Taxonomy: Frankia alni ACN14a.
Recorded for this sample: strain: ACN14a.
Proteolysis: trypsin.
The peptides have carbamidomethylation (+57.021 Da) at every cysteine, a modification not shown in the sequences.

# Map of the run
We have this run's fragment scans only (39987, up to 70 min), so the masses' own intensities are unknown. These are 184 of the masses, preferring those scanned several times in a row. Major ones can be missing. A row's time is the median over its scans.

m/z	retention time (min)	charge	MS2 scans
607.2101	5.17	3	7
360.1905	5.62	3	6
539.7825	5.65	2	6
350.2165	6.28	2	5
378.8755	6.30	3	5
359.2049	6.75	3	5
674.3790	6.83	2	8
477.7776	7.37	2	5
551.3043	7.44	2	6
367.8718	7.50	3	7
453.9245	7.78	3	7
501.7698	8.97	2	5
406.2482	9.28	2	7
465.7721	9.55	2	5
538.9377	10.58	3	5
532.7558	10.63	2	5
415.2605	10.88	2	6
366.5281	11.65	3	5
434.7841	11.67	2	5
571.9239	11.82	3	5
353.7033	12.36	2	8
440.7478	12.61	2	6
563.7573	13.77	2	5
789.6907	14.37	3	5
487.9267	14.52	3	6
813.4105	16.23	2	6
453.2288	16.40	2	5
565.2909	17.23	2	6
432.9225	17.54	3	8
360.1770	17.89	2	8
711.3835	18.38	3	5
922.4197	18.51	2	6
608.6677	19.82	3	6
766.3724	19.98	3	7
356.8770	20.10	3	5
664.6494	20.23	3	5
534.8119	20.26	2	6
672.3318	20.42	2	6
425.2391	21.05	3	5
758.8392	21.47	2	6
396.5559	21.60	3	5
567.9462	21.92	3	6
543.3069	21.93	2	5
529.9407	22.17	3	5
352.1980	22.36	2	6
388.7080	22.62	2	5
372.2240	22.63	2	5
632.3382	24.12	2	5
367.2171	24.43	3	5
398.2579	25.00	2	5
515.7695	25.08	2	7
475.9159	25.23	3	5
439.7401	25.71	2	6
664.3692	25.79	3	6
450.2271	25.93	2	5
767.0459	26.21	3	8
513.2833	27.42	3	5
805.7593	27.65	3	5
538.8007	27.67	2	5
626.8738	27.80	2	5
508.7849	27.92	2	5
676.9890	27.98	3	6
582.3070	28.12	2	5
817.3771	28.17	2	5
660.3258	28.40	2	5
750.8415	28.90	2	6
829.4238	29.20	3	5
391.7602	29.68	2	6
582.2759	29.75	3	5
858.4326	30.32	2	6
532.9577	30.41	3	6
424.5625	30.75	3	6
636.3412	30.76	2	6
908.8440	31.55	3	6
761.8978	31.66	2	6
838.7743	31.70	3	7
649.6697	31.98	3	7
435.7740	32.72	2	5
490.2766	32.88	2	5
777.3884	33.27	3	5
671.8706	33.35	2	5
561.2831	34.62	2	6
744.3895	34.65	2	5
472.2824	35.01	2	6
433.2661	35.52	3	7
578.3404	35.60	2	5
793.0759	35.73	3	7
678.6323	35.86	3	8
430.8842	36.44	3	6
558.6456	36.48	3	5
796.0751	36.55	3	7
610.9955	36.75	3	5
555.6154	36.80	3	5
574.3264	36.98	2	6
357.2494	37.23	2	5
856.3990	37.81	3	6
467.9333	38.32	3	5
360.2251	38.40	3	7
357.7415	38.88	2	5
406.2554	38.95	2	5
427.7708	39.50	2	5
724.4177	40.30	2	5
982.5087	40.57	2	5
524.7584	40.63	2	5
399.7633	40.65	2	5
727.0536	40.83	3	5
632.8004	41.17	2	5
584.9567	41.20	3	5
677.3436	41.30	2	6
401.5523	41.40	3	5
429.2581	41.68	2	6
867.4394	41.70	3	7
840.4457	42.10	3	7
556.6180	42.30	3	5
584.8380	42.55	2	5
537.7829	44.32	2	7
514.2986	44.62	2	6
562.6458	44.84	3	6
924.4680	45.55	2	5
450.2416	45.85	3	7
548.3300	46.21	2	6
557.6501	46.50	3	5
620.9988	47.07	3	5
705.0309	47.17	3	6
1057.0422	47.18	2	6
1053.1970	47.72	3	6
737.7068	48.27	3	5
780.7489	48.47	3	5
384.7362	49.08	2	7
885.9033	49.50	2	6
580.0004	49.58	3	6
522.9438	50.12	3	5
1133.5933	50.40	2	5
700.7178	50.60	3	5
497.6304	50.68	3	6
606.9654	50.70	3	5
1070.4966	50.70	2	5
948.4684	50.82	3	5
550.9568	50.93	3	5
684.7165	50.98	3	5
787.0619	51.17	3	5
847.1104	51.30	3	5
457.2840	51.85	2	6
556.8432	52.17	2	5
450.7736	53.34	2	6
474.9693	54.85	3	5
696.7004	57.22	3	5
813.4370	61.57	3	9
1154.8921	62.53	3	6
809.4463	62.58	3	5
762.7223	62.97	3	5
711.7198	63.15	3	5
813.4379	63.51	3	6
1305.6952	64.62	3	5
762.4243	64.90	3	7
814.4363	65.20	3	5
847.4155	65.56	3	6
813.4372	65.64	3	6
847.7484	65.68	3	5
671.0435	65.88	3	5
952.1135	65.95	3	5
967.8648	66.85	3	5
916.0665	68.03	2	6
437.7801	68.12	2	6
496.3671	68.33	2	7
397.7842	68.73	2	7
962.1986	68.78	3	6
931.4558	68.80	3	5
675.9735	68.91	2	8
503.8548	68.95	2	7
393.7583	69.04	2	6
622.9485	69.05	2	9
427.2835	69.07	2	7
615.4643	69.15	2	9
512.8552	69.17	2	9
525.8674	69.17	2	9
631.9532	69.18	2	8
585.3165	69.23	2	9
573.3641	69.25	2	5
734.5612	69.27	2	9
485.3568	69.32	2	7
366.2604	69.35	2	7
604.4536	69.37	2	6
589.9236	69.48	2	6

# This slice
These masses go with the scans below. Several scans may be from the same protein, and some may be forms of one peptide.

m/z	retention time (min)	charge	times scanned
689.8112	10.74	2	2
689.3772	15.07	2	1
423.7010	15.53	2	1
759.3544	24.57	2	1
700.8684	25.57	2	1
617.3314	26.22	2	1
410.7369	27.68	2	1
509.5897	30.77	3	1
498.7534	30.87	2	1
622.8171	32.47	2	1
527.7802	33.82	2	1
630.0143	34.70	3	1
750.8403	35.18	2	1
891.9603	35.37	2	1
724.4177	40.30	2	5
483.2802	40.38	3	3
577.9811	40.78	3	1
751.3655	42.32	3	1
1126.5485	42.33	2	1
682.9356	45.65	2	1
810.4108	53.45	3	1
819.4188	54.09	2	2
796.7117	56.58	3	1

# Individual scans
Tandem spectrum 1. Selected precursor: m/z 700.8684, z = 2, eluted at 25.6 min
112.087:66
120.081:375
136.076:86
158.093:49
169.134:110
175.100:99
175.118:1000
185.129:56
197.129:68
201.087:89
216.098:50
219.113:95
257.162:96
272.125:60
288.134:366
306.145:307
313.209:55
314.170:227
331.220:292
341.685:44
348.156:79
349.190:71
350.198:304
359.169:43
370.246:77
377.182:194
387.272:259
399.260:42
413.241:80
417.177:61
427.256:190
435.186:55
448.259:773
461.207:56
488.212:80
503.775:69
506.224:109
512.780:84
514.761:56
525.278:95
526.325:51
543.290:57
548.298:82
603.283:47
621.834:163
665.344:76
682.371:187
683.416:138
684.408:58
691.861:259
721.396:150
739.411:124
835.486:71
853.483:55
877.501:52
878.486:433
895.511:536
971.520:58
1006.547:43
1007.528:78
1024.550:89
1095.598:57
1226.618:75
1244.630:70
Peak identities: {"y1 +R": 175.12, "y2 +R": 331.22, "y6^2+": 350.20, "y8 +PV": 895.51, "y8^2+": 448.26, "y9 +E": 1024.55, "y9^2+": 512.78, "y10 +A": 1095.60, "y10^2+": 548.30, "y11^2+ +F": 621.83, "y12^2+ +S": 665.34, "b3 +ASF": 306.15, "b4 +A": 377.18, "b5 +E": 506.22, "b6 +P": 603.28, "b12": 1226.62, "y1-17": 158.09, "y2-18": 313.21, "y6-17^2+": 341.69, "y8-18": 877.50, "y8-17": 878.49, "y9-18": 1006.55, "y9-17": 1007.53, "y9-18^2+": 503.78, "b3-18": 288.13, "b4-18": 359.17, "b5-18": 488.21, "a4": 349.19, "prec-18^2+": 691.86, "internal PV-28": 169.13, "internal PV": 197.13, "internal AE": 201.09, "internal FA": 219.11, "internal AAE": 272.13, "internal FAE": 348.16, "internal SFAE": 435.19, "internal PAAER": 525.28, "Imm-R-17": 112.09, "Imm-F": 120.08}
Best match: ASFAEPVPAAERR, firm, 99%
Source protein: Zinc protease (FRAAL6042, Q0RD08)

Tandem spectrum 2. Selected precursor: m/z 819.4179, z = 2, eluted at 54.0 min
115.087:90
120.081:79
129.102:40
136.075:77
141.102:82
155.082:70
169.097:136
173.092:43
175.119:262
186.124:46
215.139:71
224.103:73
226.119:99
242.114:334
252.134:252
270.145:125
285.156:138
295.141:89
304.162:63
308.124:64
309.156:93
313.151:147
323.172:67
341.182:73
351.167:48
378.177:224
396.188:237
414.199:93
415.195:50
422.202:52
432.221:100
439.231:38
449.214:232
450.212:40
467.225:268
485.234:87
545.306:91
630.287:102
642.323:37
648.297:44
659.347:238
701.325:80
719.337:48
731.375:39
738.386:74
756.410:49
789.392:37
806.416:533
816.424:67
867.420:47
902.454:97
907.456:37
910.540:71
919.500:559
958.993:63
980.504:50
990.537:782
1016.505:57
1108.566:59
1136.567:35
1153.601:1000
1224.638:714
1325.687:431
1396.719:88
Peak identities: {"y1 +R": 175.12, "y2 +E": 304.16, "y3 +Q": 432.22, "y4 +L": 545.31, "y5 +N": 659.35, "y6 +F": 806.42, "y7 +L": 919.50, "y8 +A": 990.54, "y9 +Y": 1153.60, "y10 +A": 1224.64, "y11 +T": 1325.69, "y12 +A": 1396.72, "b3 +SGP": 242.11, "b4 +A": 313.15, "b5 +T": 414.20, "b6 +A": 485.23, "b7 +Y": 648.30, "b8 +A": 719.34, "y3-17": 415.20, "y5-17": 642.32, "y6-17": 789.39, "y9-17": 1136.57, "y13-18^2+": 738.39, "b3-18": 224.10, "b4-18": 295.14, "b5-18": 396.19, "b6-18": 467.23, "b7-18": 630.29, "b8-18": 701.33, "a4": 285.16, "internal PA-28": 141.10, "internal GP": 155.08, "internal PA": 169.10, "internal AT": 173.09, "internal GPA": 226.12, "internal PAT-18": 252.13, "internal PAT": 270.15, "internal PATA": 341.18, "Imm-F": 120.08, "Imm-Y": 136.08}
Best match: SGPATAYALFNLQER, firm, 99%
Source protein: Large ribosomal subunit assembly factor BipA (typA, Q0RCR8)

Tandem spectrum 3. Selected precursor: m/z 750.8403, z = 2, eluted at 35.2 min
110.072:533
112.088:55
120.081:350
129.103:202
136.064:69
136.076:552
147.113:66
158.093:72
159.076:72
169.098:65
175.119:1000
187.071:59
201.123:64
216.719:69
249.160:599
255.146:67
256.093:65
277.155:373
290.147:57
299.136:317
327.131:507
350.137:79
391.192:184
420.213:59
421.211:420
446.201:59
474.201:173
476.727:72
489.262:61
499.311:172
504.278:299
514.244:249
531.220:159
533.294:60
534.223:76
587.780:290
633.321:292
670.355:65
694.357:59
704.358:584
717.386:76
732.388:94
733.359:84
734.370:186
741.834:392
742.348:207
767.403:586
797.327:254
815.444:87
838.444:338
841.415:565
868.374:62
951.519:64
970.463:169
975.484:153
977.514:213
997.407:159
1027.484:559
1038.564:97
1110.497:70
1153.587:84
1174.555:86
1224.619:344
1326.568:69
Peak identities: {"y1 +R": 175.12, "y2 +D": 290.15, "y3 +T": 391.19, "y4 +L": 504.28, "y5 +E": 633.32, "y6 +A": 704.36, "y7 +H": 841.42, "y7^2+": 421.21, "y8 +E": 970.46, "y9 +G": 1027.48, "y9^2+": 514.24, "y10 +F": 1174.56, "y10^2+": 587.78, "b3 +(-17.03)-QSG": 256.09, "b4 +A": 327.13, "b5 +F": 474.20, "b6 +G": 531.22, "b8 +EH": 797.33, "b9 +A": 868.37, "b10 +E": 997.41, "b11 +L": 1110.50, "b13 +TD": 1326.57, "y1-17": 158.09, "y8-18^2+": 476.73, "a4": 299.14, "prec-18^2+": 741.83, "internal GE-28": 159.08, "internal GE": 187.07, "Imm-H": 110.07, "Imm-R-17": 112.09, "Imm-F": 120.08}
Best match: (-17.03)-QSGAFGEHAELTDR, firm, 99%
Source protein: Large ribosomal subunit assembly factor BipA (typA, Q0RCR8)
Likely interfering peptide: IYADSIAPHLSEGK [z=2] - y1 147.11, b2 277.16, y4 420.21, y5 533.29, y6 670.36, b7 734.37, y7 767.40, y8 838.44, y10 1038.56, y11 1153.59, y12 1224.62

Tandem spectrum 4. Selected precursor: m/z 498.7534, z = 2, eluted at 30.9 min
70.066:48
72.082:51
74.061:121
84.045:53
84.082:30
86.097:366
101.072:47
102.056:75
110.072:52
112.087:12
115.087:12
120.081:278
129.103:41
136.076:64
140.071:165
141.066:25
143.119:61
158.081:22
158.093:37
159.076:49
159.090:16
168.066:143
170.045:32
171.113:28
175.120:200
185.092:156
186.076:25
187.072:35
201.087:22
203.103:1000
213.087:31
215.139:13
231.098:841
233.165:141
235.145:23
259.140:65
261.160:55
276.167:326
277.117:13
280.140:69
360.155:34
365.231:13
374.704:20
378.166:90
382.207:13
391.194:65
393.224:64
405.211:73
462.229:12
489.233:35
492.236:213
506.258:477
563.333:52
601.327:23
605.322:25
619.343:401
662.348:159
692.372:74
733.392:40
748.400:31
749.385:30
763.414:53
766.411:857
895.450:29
Peak identities: {"y1 +R": 175.12, "y2 +T": 276.17, "y3 +E": 405.21, "y4 +T": 506.26, "y5 +L": 619.34, "y6 +F": 766.41, "y7 +E": 895.45, "b2 +TE": 231.10, "b3 +F": 378.17, "y1-17": 158.09, "y2-17": 259.14, "y4-17": 489.23, "y5-18": 601.33, "y6-18": 748.40, "y6-17": 749.39, "y6-18^2+": 374.70, "b2-18": 213.09, "b3-18": 360.16, "a1": 74.06, "a2": 203.10, "internal LT": 215.14, "internal FL-28": 233.17, "internal FL": 261.16, "internal EF": 277.12, "Imm-E-18": 84.05, "Imm-L/I": 86.10, "Imm-E": 102.06, "Imm-R-17": 112.09, "Imm-F": 120.08}
Best match: TEFLTETR, firm, 99%
Source protein: Large ribosomal subunit assembly factor BipA (typA, Q0RCR8)
Likely interfering peptide: AAHLVAEAAGITSER [z=3] - b3 280.14, y3 391.19, b4 393.22, b6 563.33, y5 605.32, y6 662.35, b7 692.37, b8 763.41

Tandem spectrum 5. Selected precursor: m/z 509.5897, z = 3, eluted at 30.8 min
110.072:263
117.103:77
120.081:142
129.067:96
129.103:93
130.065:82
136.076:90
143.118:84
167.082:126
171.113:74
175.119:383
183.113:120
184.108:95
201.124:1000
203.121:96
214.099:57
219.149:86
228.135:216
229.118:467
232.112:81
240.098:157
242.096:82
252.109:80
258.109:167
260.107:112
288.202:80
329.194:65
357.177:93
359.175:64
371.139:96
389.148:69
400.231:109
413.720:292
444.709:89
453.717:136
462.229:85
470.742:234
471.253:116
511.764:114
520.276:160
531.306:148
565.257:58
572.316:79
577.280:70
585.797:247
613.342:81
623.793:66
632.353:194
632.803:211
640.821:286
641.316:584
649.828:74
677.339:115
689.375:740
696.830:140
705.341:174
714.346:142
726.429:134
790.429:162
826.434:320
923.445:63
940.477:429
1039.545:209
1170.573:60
Peak identities: {"y1 +R": 175.12, "y2 +I": 288.20, "y4 +GW": 531.31, "y5 +T": 632.35, "y6 +G": 689.38, "y7 +H": 826.43, "y7^2+": 413.72, "y8 +N": 940.48, "y8^2+": 470.74, "y9 +V": 1039.55, "y9^2+": 520.28, "y10^2+ +M": 585.80, "y11^2+ +Q": 649.83, "y12^2+ +E": 714.35, "b2 +VE": 229.12, "b3 +Q": 357.18, "y8-17": 923.45, "y8-17^2+": 462.23, "y9-17^2+": 511.76, "y10-17^2+": 577.28, "y11-18^2+": 640.82, "y11-17^2+": 641.32, "y12-18^2+": 705.34, "a2": 201.12, "internal QM-28": 232.11, "internal EQ-18": 240.10, "internal NH": 252.11, "internal EQ": 258.11, "internal QM": 260.11, "internal QMV": 359.18, "internal EQM-18": 371.14, "internal EQM": 389.15, "Imm-H": 110.07}
Best match: VEQMVNHGTGWIR, firm, 99%
Source protein: Large ribosomal subunit assembly factor BipA (typA, Q0RCR8)

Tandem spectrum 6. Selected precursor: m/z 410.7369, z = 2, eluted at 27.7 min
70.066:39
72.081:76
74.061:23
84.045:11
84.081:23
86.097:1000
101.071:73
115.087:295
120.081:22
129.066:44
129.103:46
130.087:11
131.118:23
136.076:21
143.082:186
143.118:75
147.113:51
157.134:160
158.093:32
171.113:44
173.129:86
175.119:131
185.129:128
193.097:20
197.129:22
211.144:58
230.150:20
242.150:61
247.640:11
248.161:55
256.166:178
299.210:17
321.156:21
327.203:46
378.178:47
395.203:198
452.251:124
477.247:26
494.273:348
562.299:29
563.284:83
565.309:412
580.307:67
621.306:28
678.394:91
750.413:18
Peak identities: {"y1 +R": 175.12, "y3 +GY": 395.20, "y4 +V": 494.27, "y4^2+": 247.64, "y5 +A": 565.31, "y6 +L": 678.39, "b2 +AA": 143.08, "b3 +L": 256.17, "b4 +A": 327.20, "y1-17": 158.09, "y2-17": 321.16, "y3-17": 378.18, "y4-17": 477.25, "a2": 115.09, "a4": 299.21, "internal AV-28": 143.12, "internal AL-28": 157.13, "internal AV": 171.11, "internal AL": 185.13, "Imm-V": 72.08, "Imm-L/I": 86.10, "Imm-Y": 136.08}
Best match: AALAVGYR, firm, 99%
Source protein: Zinc protease (FRAAL6042, Q0RD08)
Likely interfering peptide: AGLQGFTK [z=2] - b2 129.07, y1 147.11, b3 242.15, y2 248.16, y4 452.25, y5 580.31, y7 750.41

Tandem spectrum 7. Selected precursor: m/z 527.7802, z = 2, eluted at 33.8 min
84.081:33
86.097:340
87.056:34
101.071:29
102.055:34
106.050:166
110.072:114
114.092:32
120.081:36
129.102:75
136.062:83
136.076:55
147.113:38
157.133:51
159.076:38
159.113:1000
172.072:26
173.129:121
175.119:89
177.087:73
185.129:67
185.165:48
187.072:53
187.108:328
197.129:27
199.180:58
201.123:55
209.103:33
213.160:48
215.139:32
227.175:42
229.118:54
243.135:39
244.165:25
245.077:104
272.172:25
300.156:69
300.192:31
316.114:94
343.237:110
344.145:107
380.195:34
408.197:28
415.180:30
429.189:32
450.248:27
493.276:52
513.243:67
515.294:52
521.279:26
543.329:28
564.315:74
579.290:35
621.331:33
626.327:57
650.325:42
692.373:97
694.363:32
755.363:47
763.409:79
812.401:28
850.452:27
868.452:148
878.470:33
Peak identities: {"y1 +S": 106.05, "y2 +A": 177.09, "y6": 513.24, "y7 +L": 626.33, "y8 +E": 755.36, "y9 +L": 868.45, "b2 +SV": 187.11, "b3 +L": 300.19, "b9": 878.47, "y2-18": 159.08, "y9-18": 850.45, "a2": 159.11, "internal VL-28": 185.17, "internal HA": 209.10, "internal VL": 213.16, "internal LE-28": 215.14, "internal LE": 243.14, "internal ELH": 380.20, "internal LELH": 493.28, "Imm-L/I": 86.10, "Imm-E": 102.06, "Imm-H": 110.07}
Best match: SVLELHAGAAS, firm, 99%
Source protein: Zinc protease (FRAAL6042, Q0RD08)

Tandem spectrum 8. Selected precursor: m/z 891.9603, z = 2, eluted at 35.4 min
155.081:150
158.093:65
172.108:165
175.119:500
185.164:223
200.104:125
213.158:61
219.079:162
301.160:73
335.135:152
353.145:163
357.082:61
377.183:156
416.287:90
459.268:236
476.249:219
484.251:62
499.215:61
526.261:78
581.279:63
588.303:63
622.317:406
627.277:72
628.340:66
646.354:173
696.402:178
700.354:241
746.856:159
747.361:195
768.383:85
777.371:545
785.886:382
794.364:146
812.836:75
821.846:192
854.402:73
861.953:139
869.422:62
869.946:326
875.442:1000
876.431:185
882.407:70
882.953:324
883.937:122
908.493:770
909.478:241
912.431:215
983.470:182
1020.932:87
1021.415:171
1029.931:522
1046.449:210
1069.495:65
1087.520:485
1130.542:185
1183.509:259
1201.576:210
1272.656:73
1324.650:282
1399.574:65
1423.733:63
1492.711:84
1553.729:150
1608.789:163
Peak identities: {"y1 +R": 175.12, "y4 +VQG": 459.27, "y5 +E": 588.30, "y7 +TW": 875.44, "y9 +PD": 1087.52, "y10^2+ +R": 622.32, "y13^2+ +PTE": 785.89, "b2 +VL": 213.16, "b6": 696.40, "b8 +PD": 908.49, "b11 +TWE": 1324.65, "b12 +V": 1423.73, "b14 +QG": 1608.79, "y1-17": 158.09, "y9-18": 1069.50, "y13-17": 1553.73, "y13-17^2+": 777.37, "a2": 185.16, "prec-18^2+": 882.95, "internal PTER": 484.25}
Best match: VLPTERPDTWEVQGR, firm, 99%
Source protein: Large ribosomal subunit assembly factor BipA (typA, Q0RCR8)

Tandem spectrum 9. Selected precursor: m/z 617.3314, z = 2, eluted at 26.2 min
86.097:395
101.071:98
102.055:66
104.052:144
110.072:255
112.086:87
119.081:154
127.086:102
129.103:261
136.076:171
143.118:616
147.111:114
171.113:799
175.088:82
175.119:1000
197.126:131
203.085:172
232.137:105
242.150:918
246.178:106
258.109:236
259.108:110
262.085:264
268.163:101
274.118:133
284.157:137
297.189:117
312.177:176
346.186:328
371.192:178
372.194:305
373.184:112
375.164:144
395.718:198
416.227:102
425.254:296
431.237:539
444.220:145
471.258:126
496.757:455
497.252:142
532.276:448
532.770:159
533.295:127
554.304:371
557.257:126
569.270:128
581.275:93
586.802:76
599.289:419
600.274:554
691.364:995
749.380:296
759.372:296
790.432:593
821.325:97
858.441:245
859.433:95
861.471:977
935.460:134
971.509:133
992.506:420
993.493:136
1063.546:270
Peak identities: {"y1 +R": 175.12, "y2 +H": 312.18, "y4 +EL": 554.30, "y5 +H": 691.36, "y5^2+": 346.19, "y6 +V": 790.43, "y6^2+": 395.72, "y7 +A": 861.47, "y7^2+": 431.24, "y8 +M": 992.51, "y8^2+": 496.76, "y9 +A": 1063.55, "y9^2+": 532.28, "b2 +GL": 171.11, "b3 +A": 242.15, "a2": 143.12, "internal AM-28": 175.09, "internal AM": 203.09, "Imm-L/I": 86.10, "Imm-E": 102.06, "Imm-M": 104.05, "Imm-H": 110.07, "Imm-R-17": 112.09}
Best match: GLAMAVHELHR, firm, 99%
Source protein: Zinc protease (FRAAL6042, Q0RD08)

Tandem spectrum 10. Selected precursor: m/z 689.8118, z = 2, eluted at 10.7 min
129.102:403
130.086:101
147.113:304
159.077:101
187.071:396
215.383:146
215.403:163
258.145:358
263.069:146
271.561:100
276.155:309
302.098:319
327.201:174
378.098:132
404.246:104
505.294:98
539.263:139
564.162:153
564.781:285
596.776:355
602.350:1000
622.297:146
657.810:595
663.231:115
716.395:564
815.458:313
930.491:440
Peak identities: {"y1 +K": 147.11, "y2 +E": 276.16, "y3 +K": 404.25, "y4 +T": 505.29, "y5 +P": 602.35, "y6 +N": 716.40, "y7 +V": 815.46, "y8 +D": 930.49, "y9^2+ +M(+15.99)": 539.26, "y10^2+ +D": 596.78, "b2 +AD": 187.07, "b3 +D": 302.10, "b5 +M(+15.99)D": 564.16, "b6 +V": 663.23, "y1-18": 129.10, "y1-17": 130.09, "y2-18": 258.15, "y10-64^2+": 564.78, "a2": 159.08, "prec-64^2+": 657.81, "internal DM(+15.99)": 263.07, "internal PTK": 327.20, "internal DDM(+15.99)": 378.10}
Best match: ADDM(+15.99)DVNPTKEK, firm, 99%
Source protein: Large ribosomal subunit assembly factor BipA (typA, Q0RCR8)

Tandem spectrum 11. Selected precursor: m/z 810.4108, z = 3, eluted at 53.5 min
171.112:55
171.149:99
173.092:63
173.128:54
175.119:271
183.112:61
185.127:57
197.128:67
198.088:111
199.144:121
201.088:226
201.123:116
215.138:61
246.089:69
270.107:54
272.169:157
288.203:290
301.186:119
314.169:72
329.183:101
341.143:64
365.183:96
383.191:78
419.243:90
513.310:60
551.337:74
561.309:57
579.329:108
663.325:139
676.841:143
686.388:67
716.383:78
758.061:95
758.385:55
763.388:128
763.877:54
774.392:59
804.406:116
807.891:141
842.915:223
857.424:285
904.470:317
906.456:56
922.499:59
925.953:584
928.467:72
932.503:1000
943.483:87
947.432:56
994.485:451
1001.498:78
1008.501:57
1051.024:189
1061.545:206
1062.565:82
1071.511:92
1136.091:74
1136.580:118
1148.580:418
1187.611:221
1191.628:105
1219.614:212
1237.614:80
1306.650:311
Peak identities: {"y1 +R": 175.12, "y2 +L": 288.20, "y7": 904.47, "y10^2+ +RYE": 676.84, "y12^2+ +FD": 807.89, "y13^2+ +V": 857.42, "y14^2+ +H": 925.95, "y15^2+ +H": 994.49, "y16^2+ +L": 1051.02, "b4": 329.18, "b6 +LH": 579.33, "b7 +H": 716.38, "b13^2+": 763.39, "b18^2+": 1071.51, "b3-18": 198.09, "b6-18": 561.31, "a4": 301.19, "prec-18^3+": 804.41}
Best match: GTGLLHHVFDRYEPWFGELR, firm, 99%
Source protein: Large ribosomal subunit assembly factor BipA (typA, Q0RCR8)

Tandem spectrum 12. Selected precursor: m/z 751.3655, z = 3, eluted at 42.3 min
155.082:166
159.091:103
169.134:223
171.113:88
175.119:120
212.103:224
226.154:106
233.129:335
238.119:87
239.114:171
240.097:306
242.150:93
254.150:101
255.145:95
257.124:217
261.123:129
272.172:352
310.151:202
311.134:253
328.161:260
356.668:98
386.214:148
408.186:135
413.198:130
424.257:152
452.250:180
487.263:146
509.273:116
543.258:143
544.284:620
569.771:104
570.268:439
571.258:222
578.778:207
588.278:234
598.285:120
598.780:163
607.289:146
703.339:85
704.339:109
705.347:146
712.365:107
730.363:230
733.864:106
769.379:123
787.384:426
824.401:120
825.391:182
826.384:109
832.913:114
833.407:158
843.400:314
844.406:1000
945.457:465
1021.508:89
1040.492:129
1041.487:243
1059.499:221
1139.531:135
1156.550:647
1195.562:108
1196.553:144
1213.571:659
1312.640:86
Peak identities: {"y1 +R": 175.12, "y2 +P": 272.17, "y3 +N": 386.21, "y4 +T": 487.26, "y5 +G": 544.28, "y6 +W": 730.36, "y7 +G": 787.38, "y8 +G": 844.41, "y9 +T": 945.46, "y10 +N": 1059.50, "y11 +P": 1156.55, "y11^2+": 578.78, "y12 +G": 1213.57, "y12^2+": 607.29, "y13 +V": 1312.64, "y14^2+ +P": 705.35, "y15^2+ +G": 733.86, "y17^2+ +PT": 832.91, "b2 +QQ": 257.12, "b3 +A": 328.16, "b5 +PY": 588.28, "b8 +PTG": 843.40, "y2-17": 255.15, "y7-18": 769.38, "y10-18": 1041.49, "y11-17": 1139.53, "y11-18^2+": 569.77, "y12-18": 1195.56, "y12-17": 1196.55, "y12-18^2+": 598.29, "y12-17^2+": 598.78, "y17-17^2+": 824.40, "b2-18": 239.11, "b2-17": 240.10, "b3-18": 310.15, "b3-17": 311.13, "b4-17": 408.19, "b5-18": 570.27, "b8-18": 825.39, "b10-18": 1021.51, "internal GP": 155.08, "internal PN": 212.10, "internal PY-28": 233.13, "internal GPV": 254.15, "internal PY": 261.12, "internal PTGPV": 452.25, "internal PTGPVG": 509.27, "Imm-W": 159.09}
Best match: QQAPYPTGPVGPNTGGWGTNPR, firm, 99%
Source protein: Probable transcriptional regulatory protein (FRAAL2159, Q0RNS8)

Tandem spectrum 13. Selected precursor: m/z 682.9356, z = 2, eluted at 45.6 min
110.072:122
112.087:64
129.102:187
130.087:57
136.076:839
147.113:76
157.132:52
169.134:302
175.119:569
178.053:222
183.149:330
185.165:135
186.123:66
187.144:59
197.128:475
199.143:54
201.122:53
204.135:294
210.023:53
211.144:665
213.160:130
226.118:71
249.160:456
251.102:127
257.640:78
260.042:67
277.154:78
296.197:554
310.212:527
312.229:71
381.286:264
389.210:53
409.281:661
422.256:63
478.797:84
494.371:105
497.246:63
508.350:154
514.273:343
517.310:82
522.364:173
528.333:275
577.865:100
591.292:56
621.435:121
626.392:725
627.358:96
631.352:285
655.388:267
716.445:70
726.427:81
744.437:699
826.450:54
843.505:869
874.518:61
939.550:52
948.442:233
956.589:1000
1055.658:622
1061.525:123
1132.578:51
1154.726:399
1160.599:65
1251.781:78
Peak identities: {"y1 +R": 175.12, "y4 +KVD": 517.31, "y5 +N": 631.35, "y6 +I": 744.44, "y7 +V": 843.51, "y7^2+": 422.26, "y8 +L": 956.59, "y8^2+": 478.80, "y9 +V": 1055.66, "y9^2+": 528.33, "y10 +V": 1154.73, "y10^2+": 577.87, "y11 +P": 1251.78, "y11^2+": 626.39, "b2 +LP": 211.14, "b3 +V": 310.21, "b4 +V": 409.28, "b5 +L": 522.36, "b6 +V": 621.44, "y6-18": 726.43, "a2": 183.15, "a4": 381.29, "a5": 494.37, "internal PV-28": 169.13, "internal VL-28": 185.17, "internal PV": 197.13, "internal VV": 199.14, "internal VL": 213.16, "internal PVV": 296.20, "internal VVL": 312.23, "internal PVVLV": 508.35, "Imm-R-17": 112.09}
Best match: LPVVLVINKVDR, firm, 99%
Source protein: Large ribosomal subunit assembly factor BipA (typA, Q0RCR8)

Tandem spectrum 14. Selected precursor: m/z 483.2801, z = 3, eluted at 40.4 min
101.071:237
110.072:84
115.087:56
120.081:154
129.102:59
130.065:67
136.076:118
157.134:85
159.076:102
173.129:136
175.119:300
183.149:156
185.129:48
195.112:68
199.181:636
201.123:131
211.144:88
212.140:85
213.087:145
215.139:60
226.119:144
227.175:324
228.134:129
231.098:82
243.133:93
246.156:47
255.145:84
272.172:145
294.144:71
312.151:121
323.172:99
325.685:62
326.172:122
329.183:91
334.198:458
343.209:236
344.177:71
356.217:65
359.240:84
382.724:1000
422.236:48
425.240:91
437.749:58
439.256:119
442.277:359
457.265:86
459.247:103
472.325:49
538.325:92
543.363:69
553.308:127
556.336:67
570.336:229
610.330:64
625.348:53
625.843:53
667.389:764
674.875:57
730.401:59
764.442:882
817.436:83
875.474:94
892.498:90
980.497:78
Peak identities: {"y1 +R": 175.12, "y2 +P": 272.17, "y3 +A": 343.21, "y4 +V": 442.28, "y5 +Q": 570.34, "y6 +P": 667.39, "y6^2+": 334.20, "y7 +P": 764.44, "y7^2+": 382.72, "y8 +Q": 892.50, "b2 +IL": 227.18, "b3 +E": 356.22, "b4 +T": 457.27, "b5 +V": 556.34, "y2-17": 255.15, "y5-17": 553.31, "y6-17^2+": 325.69, "y8-17": 875.47, "b4-18": 439.26, "b5-18": 538.33, "a2": 199.18, "internal TV-28": 173.13, "internal PP": 195.11, "internal TV": 201.12, "internal ET-18": 213.09, "internal LE-28": 215.14, "internal QP": 226.12, "internal VQ": 228.13, "internal ET": 231.10, "internal LE": 243.13, "internal QPP": 323.17, "internal TVQ": 329.18, "Imm-Q": 101.07}
Best match: ILETVQPPQVAPR, firm, 99%
Source protein: Probable transcriptional regulatory protein (FRAAL2159, Q0RNS8)
Likely interfering peptide: TGTPLYSGTIFHR [z=3] - b2 159.08, y3 459.25, y6 730.40, y7 817.44, y8 980.50

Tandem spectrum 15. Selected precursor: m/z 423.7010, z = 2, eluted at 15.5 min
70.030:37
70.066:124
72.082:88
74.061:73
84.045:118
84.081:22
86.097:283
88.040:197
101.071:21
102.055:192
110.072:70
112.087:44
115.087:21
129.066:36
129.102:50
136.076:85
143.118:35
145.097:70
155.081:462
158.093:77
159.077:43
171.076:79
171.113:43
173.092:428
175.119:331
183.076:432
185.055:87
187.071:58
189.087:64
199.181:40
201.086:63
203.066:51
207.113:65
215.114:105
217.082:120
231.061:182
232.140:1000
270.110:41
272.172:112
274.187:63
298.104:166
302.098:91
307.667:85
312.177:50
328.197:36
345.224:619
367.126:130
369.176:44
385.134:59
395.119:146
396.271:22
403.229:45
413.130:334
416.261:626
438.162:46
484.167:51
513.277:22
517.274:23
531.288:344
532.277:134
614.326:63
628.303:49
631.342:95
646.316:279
Peak identities: {"y1 +R": 175.12, "y2 +G": 232.14, "y3 +L": 345.22, "y4 +A": 416.26, "y5 +D": 531.29, "y6 +D": 646.32, "b2 +EA": 201.09, "y1-17": 158.09, "y2-17": 215.11, "y3-17": 328.20, "y5-18": 513.28, "y6-18": 628.30, "b2-18": 183.08, "b3-18": 298.10, "b4-18": 413.13, "b5-18": 484.17, "a1": 102.06, "a2": 173.09, "internal LG-28": 143.12, "internal AD-28": 159.08, "internal LG": 171.11, "internal AD": 187.07, "internal DD-28": 203.07, "internal DD": 231.06, "internal ADD": 302.10, "Imm-E-18": 84.05, "Imm-L/I": 86.10, "Imm-D": 88.04, "Imm-R-17": 112.09}
Best match: EADDALGR, firm, 99%
Source protein: Zinc protease (FRAAL6042, Q0RD08)

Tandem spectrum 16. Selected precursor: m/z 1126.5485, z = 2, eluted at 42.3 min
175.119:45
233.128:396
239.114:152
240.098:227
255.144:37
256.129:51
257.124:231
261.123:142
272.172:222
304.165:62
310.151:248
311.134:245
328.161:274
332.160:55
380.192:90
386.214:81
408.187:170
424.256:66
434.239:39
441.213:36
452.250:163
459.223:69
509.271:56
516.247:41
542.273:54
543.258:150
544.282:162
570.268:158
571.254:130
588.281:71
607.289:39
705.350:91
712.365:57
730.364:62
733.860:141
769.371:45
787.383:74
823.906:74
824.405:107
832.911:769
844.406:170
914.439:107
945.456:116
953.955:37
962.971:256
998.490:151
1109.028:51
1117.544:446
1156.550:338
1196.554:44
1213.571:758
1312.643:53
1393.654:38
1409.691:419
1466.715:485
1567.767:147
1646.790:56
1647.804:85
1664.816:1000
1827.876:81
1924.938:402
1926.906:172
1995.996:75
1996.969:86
The same neutral mass as scan 12, in a different charge state and at about the same time. Recurring here: scan 12's y9, y11, y12, y12^2+, y13, y14^2+, y15^2+ and y17^2+.
Peak identities: {"y1 +R": 175.12, "y2 +P": 272.17, "y3 +N": 386.21, "y5 +GT": 544.28, "y6 +W": 730.36, "y7 +G": 787.38, "y8 +G": 844.41, "y9 +T": 945.46, "y11 +PN": 1156.55, "y12 +G": 1213.57, "y12^2+": 607.29, "y13 +V": 1312.64, "y14 +P": 1409.69, "y14^2+": 705.35, "y15 +G": 1466.72, "y15^2+": 733.86, "y16 +T": 1567.77, "y17 +P": 1664.82, "y17^2+": 832.91, "y18 +Y": 1827.88, "y18^2+": 914.44, "y19 +P": 1924.94, "y19^2+": 962.97, "y20^2+ +A": 998.49, "b2 +QQ": 257.12, "b3 +A": 328.16, "b5 +PY": 588.28, "y2-17": 255.14, "y7-18": 769.37, "y12-17": 1196.55, "y17-18": 1646.79, "y17-18^2+": 823.91, "y17-17^2+": 824.41, "y19-18^2+": 953.96, "b2-18": 239.11, "b2-17": 240.10, "b3-18": 310.15, "b3-17": 311.13, "b4-17": 408.19, "b5-18": 570.27, "b5-17": 571.25, "prec-18^2+": 1117.54, "internal PY-28": 233.13, "internal PTG": 256.13, "internal PY": 261.12, "internal APY": 332.16, "internal PTGPV": 452.25, "internal PYPT": 459.22, "internal PTGPVG": 509.27, "internal PYPTG": 516.25, "y17-18 isotope": 1647.80}
Best match: QQAPYPTGPVGPNTGGWGTNPR, firm, 99%
Source protein: Probable transcriptional regulatory protein (FRAAL2159, Q0RNS8)

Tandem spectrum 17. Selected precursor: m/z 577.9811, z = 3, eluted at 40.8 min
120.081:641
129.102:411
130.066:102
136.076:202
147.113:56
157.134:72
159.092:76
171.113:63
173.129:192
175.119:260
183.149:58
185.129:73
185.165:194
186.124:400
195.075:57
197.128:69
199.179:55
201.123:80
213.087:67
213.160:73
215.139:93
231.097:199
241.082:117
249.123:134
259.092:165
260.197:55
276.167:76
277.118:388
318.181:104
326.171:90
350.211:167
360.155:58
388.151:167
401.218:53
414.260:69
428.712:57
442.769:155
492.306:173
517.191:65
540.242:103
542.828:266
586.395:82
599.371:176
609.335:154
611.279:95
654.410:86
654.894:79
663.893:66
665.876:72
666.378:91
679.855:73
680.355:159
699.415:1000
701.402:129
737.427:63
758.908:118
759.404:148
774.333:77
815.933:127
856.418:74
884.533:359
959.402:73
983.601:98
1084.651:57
Peak identities: {"y1 +R": 175.12, "y2 +T": 276.17, "y6": 699.42, "y6^2+": 350.21, "y7^2+ +K": 414.26, "y8 +G": 884.53, "y8^2+": 442.77, "y9 +V": 983.60, "y9^2+": 492.31, "y10 +T": 1084.65, "y10^2+": 542.83, "y11^2+ +L": 599.37, "y12^2+ +E": 663.89, "y13^2+ +F": 737.43, "b2 +EE": 259.09, "b2-18": 241.08, "b3-18": 388.15, "b4-18": 517.19, "a2": 231.10, "internal TV-28": 173.13, "internal GK": 186.12, "internal LT-18": 197.13, "internal TV": 201.12, "internal LT": 215.14, "internal EF-28": 249.12, "internal EF": 277.12, "Imm-F": 120.08}
Best match: EEFELTVGKPQVVTR, firm, 99%
Source protein: Large ribosomal subunit assembly factor BipA (typA, Q0RCR8)

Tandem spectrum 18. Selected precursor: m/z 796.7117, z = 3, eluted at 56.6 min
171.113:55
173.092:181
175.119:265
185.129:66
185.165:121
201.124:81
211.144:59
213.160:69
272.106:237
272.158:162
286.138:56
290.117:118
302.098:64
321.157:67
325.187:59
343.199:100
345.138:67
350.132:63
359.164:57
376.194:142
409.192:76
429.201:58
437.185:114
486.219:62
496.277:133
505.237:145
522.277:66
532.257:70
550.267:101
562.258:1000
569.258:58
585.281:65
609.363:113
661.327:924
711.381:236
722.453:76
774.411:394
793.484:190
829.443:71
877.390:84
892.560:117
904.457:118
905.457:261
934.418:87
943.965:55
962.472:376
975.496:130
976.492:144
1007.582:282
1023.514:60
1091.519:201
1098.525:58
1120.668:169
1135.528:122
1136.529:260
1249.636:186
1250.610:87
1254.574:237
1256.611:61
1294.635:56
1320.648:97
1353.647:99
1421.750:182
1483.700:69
Peak identities: {"y1 +R": 175.12, "y3 +NS": 376.19, "y4 +E": 505.24, "y5 +G": 562.26, "y6 +V": 661.33, "y7 +I": 774.41, "y8 +M": 905.46, "y9 +G": 962.47, "y10 +E": 1091.52, "y11 +Y": 1254.57, "y12 +V": 1353.65, "b3 +GTM": 290.12, "b4 +F": 437.19, "b5 +I": 550.27, "y3-17": 359.16, "b3-18": 272.11, "b5-18": 532.26, "a4": 409.19, "a5": 522.28, "internal IG": 171.11, "internal IV-28": 185.17, "internal IV": 213.16, "internal VGE": 286.14, "internal YEG": 350.13, "internal PTTE": 429.20}
Best match: GTMFIGPTTEVYEGMIVGENSR, firm, 99%
Source protein: Large ribosomal subunit assembly factor BipA (typA, Q0RCR8)
Likely interfering peptide: TAGDELDVAIISYVK [z=2] - b2 173.09, b4 345.14, y4 496.28, y5 609.36, y7 793.48, y9 1007.58, y10 1120.67, y13 1421.75

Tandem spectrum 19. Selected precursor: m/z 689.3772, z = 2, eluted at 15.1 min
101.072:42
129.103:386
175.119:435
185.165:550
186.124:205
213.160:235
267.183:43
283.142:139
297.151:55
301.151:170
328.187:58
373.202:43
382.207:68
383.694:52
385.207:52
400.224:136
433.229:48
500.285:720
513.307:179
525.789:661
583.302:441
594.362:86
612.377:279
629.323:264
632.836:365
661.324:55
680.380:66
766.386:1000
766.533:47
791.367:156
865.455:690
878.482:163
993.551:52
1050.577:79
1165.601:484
Peak identities: {"y1 +R": 175.12, "y4 +PVE": 500.29, "y5 +E": 629.32, "y6 +H": 766.39, "y6^2+": 383.69, "y7 +V": 865.46, "y7^2+": 433.23, "y8 +K": 993.55, "y9 +G": 1050.58, "y9^2+": 525.79, "y10 +D": 1165.60, "y10^2+": 583.30, "y11^2+ +V": 632.84, "b2 +IV": 213.16, "b3 +D": 328.19, "b4 +G": 385.21, "b5 +K": 513.31, "b6 +V": 612.38, "b8 +HE": 878.48, "b6-18": 594.36, "a2": 185.17, "prec-18^2+": 680.38, "internal GK": 186.12, "internal DGK": 301.15}
Best match: IVDGKVHEPVER, firm, 99%
Source protein: Large ribosomal subunit assembly factor BipA (typA, Q0RCR8)

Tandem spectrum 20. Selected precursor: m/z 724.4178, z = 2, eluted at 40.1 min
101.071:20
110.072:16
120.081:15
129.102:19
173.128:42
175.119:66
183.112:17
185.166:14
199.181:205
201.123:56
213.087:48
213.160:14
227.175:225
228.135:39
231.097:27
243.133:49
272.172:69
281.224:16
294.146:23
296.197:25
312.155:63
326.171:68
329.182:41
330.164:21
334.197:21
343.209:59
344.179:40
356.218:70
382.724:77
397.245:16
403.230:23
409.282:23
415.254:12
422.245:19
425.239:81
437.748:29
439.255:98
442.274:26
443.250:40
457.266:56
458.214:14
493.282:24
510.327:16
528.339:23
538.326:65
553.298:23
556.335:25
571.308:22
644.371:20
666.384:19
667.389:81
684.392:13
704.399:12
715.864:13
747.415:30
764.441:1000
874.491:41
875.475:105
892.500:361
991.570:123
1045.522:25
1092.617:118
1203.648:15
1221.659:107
Same neutral mass as scan 14, at another charge and at about the same time. Shared peaks include scan 14's y2, y3, y4, y6, y6^2+, y7, y7^2+ and y8.
Peak identities: {"y1 +R": 175.12, "y2 +P": 272.17, "y3 +A": 343.21, "y4 +V": 442.27, "y6 +PQ": 667.39, "y6^2+": 334.20, "y7 +P": 764.44, "y7^2+": 382.72, "y8 +Q": 892.50, "y9 +V": 991.57, "y10 +T": 1092.62, "y11 +E": 1221.66, "b2 +IL": 227.18, "b3 +E": 356.22, "b4 +T": 457.27, "b5 +V": 556.34, "b6 +Q": 684.39, "y7-17": 747.42, "y8-17": 875.48, "y11-18": 1203.65, "b4-18": 439.26, "b5-18": 538.33, "b6-18": 666.38, "a2": 199.18, "a5": 528.34, "internal TV-28": 173.13, "internal TV-18": 183.11, "internal TV": 201.12, "internal ET-18": 213.09, "internal VQ": 228.14, "internal ET": 231.10, "internal LE": 243.13, "internal ETV-18": 312.16, "internal LET-18": 326.17, "internal TVQ": 329.18, "internal ETV": 330.16, "internal LET": 344.18, "internal LETV": 443.25, "Imm-Q": 101.07}
Best match: ILETVQPPQVAPR, firm, 99%
Source protein: Probable transcriptional regulatory protein (FRAAL2159, Q0RNS8)

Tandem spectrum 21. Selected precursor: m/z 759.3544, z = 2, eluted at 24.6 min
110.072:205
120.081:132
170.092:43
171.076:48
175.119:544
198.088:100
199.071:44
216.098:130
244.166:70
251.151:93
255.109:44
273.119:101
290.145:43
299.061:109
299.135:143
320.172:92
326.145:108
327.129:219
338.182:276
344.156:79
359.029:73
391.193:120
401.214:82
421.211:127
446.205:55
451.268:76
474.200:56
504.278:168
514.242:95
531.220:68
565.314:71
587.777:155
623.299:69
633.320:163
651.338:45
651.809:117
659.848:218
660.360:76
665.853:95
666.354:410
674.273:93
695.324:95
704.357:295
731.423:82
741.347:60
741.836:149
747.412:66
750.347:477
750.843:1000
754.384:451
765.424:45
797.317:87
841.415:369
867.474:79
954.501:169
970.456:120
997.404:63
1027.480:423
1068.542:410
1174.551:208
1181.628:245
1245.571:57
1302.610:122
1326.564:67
Compared with scan 3, this peptide measures about 17.03 Da heavier. Recurring here: that scan's y6, y7, y7^2+, y8, y9, y9^2+, y10 and y10^2+. Shifted by that mass: that scan's b3 to 273.12, b4 to 344.16.
Peak identities: {"y1 +R": 175.12, "y2 +D": 290.15, "y3 +T": 391.19, "y4 +L": 504.28, "y5 +E": 633.32, "y6 +A": 704.36, "y7 +H": 841.42, "y7^2+": 421.21, "y8 +E": 970.46, "y9 +G": 1027.48, "y9^2+": 514.24, "y10 +F": 1174.55, "y10^2+": 587.78, "y11^2+ +A": 623.30, "y12 +G": 1302.61, "y12^2+": 651.81, "y13^2+ +S": 695.32, "b2 +QS": 216.10, "b3 +G": 273.12, "b4 +A": 344.16, "b2-18": 198.09, "b2-17": 199.07, "b3-18": 255.11, "b4-18": 326.15, "b4-17": 327.13, "b5-17": 474.20, "b6-17": 531.22, "b8-17": 797.32, "b10-17": 997.40, "b13-17": 1326.56, "prec-18^2+": 750.35, "prec-17^2+": 750.84, "Imm-H": 110.07, "Imm-F": 120.08}
Best match: QSGAFGEHAELTDR, firm, 99%
Source protein: Large ribosomal subunit assembly factor BipA (typA, Q0RCR8)
Likely interfering peptide: VTHLNSLPQGAPER [z=2] - b3 338.18, y3 401.21, b4 451.27, y7 754.38, b7 765.42, y8 867.47, y9 954.50, y10 1068.54, y11 1181.63

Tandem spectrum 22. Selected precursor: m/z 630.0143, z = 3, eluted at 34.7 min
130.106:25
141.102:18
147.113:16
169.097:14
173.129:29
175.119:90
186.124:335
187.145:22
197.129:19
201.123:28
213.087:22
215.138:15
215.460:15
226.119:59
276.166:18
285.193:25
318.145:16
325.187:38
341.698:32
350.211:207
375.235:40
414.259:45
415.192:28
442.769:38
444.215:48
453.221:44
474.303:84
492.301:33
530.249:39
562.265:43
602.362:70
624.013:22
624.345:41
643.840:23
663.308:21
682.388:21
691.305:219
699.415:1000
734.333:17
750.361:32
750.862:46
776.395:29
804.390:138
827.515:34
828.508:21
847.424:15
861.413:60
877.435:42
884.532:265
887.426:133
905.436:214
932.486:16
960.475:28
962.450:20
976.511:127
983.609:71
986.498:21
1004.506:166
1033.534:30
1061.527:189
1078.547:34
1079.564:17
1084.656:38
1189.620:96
Relative to scan 17, the neutral mass is about 156.10 Da heavier. The peaks in common include scan 17's y6, y6^2+, y7^2+, y8, y8^2+, y9, y9^2+ and y10. Shifted by that mass: that scan's b2 to 415.19 (b3 here).
Peak identities: {"y1 +R": 175.12, "y2 +T": 276.17, "y3 +V": 375.24, "y4 +V": 474.30, "y5 +Q": 602.36, "y6 +P": 699.42, "y6^2+": 350.21, "y7 +K": 827.52, "y7^2+": 414.26, "y8 +G": 884.53, "y8^2+": 442.77, "y9 +V": 983.61, "y9^2+": 492.30, "y10 +T": 1084.66, "b3 +REE": 415.19, "b4 +F": 562.27, "b5 +E": 691.31, "b6 +L": 804.39, "b7 +T": 905.44, "b7^2+": 453.22, "b8 +V": 1004.51, "b9 +G": 1061.53, "b10 +K": 1189.62, "b11^2+ +P": 643.84, "y6-17": 682.39, "y6-17^2+": 341.70, "b7-18": 887.43, "b7-18^2+": 444.22, "b8-18": 986.50, "a5": 663.31, "a6": 776.40, "a8": 976.51, "a9": 1033.53, "prec-18^3+": 624.01, "prec-17^3+": 624.35, "internal TV-28": 173.13, "internal GK": 186.12, "internal LT-28": 187.15, "internal LT-18": 197.13, "internal TV": 201.12, "internal LT": 215.14, "internal PQ": 226.12, "internal VGK": 285.19, "internal PQV": 325.19}
Best match: REEFELTVGKPQVVTR, firm, 99%
Source protein: Large ribosomal subunit assembly factor BipA (typA, Q0RCR8)

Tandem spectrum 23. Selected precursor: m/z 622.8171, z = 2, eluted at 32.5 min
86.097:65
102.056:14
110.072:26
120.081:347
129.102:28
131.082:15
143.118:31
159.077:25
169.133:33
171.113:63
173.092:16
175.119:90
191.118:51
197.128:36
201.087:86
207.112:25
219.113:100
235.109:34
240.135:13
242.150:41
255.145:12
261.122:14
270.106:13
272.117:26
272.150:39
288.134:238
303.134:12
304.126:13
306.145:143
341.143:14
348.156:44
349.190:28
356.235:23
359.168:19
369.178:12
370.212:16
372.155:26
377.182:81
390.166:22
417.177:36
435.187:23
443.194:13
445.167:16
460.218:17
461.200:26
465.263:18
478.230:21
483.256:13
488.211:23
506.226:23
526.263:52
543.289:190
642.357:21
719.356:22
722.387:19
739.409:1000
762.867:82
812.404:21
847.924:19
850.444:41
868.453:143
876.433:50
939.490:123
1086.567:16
Compared with scan 1, the neutral mass is about 156.10 Da lighter. The peaks in common include that scan's b3, b4, b5 and y1. Moved by the same mass, divided by the ion's charge: that scan's y8 to 739.41 (y7 here), y8^2+ to 370.21 (y7^2+ here), y9 to 868.45 (y8 here), y10 to 939.49 (y9 here).
Peak identities: {"y1 +R": 175.12, "y5": 543.29, "y6 +V": 642.36, "y7 +P": 739.41, "y7^2+": 370.21, "y8 +E": 868.45, "y9 +A": 939.49, "y10 +F": 1086.57, "b2 +AS": 159.08, "b3 +F": 306.15, "b4 +A": 377.18, "b5 +E": 506.23, "y5-17": 526.26, "y7-17": 722.39, "y8-18": 850.44, "b3-18": 288.13, "b4-18": 359.17, "b5-18": 488.21, "a2": 131.08, "a4": 349.19, "a5": 478.23, "internal PV-28": 169.13, "internal AE-28": 173.09, "internal FA-28": 191.12, "internal PV": 197.13, "internal AE": 201.09, "internal SF-28": 207.11, "internal FA": 219.11, "internal SF": 235.11, "internal PAA": 240.14, "internal FAE": 348.16, "internal PAAE": 369.18, "internal SFAE": 435.19, "Imm-E": 102.06, "Imm-F": 120.08}
Best match: ASFAEPVPAAER, firm, 99%
Source protein: Zinc protease (FRAAL6042, Q0RD08)

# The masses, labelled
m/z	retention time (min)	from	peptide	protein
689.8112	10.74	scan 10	ADDM(+15.99)DVNPTKEK	typA
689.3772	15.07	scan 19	IVDGKVHEPVER	typA
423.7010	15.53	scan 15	EADDALGR	Zinc protease (Q0RD08)
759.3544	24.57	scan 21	QSGAFGEHAELTDR	typA
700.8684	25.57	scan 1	ASFAEPVPAAERR	Zinc protease (Q0RD08)
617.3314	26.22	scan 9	GLAMAVHELHR	Zinc protease (Q0RD08)
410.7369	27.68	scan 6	AALAVGYR	Zinc protease (Q0RD08)
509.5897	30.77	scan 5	VEQMVNHGTGWIR	typA
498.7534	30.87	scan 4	TEFLTETR	typA
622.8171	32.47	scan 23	ASFAEPVPAAER	Zinc protease (Q0RD08)
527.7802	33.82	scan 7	SVLELHAGAAS	Zinc protease (Q0RD08)
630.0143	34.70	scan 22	REEFELTVGKPQVVTR	typA
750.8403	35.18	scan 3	(-17.03)-QSGAFGEHAELTDR	typA
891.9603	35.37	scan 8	VLPTERPDTWEVQGR	typA
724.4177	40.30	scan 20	ILETVQPPQVAPR	Probable transcriptional regulatory protein (Q0RNS8)
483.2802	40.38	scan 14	ILETVQPPQVAPR	Probable transcriptional regulatory protein (Q0RNS8)
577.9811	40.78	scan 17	EEFELTVGKPQVVTR	typA
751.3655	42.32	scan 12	QQAPYPTGPVGPNTGGWGTNPR	Probable transcriptional regulatory protein (Q0RNS8)
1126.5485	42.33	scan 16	QQAPYPTGPVGPNTGGWGTNPR	Probable transcriptional regulatory protein (Q0RNS8)
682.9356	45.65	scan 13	LPVVLVINKVDR	typA
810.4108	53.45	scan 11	GTGLLHHVFDRYEPWFGELR	typA
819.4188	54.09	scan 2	SGPATAYALFNLQER	typA
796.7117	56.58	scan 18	GTMFIGPTTEVYEGMIVGENSR	typA

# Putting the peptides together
- Scans 1, 6, 7, 9, 15 and 23: 6 peptides of Zinc protease (FRAAL6042, Q0RD08). These scans cover residues 246-258, 269-276, 388-406 and 440-450 of its 450 residues.
- Scans 2, 3, 4, 5, 8, 10, 11, 13, 17, 18, 19, 21 and 22: 12 peptides of Large ribosomal subunit assembly factor BipA (typA, Q0RCR8). These scans cover residues 30-43, 123-134, 354-368, 382-409, 433-445, 460-487 and 499-547 of its 611 residues.
- Scans 12, 14, 16 and 20: 2 peptides of Probable transcriptional regulatory protein (FRAAL2159, Q0RNS8). These scans cover residues 324-358 of its 370 residues.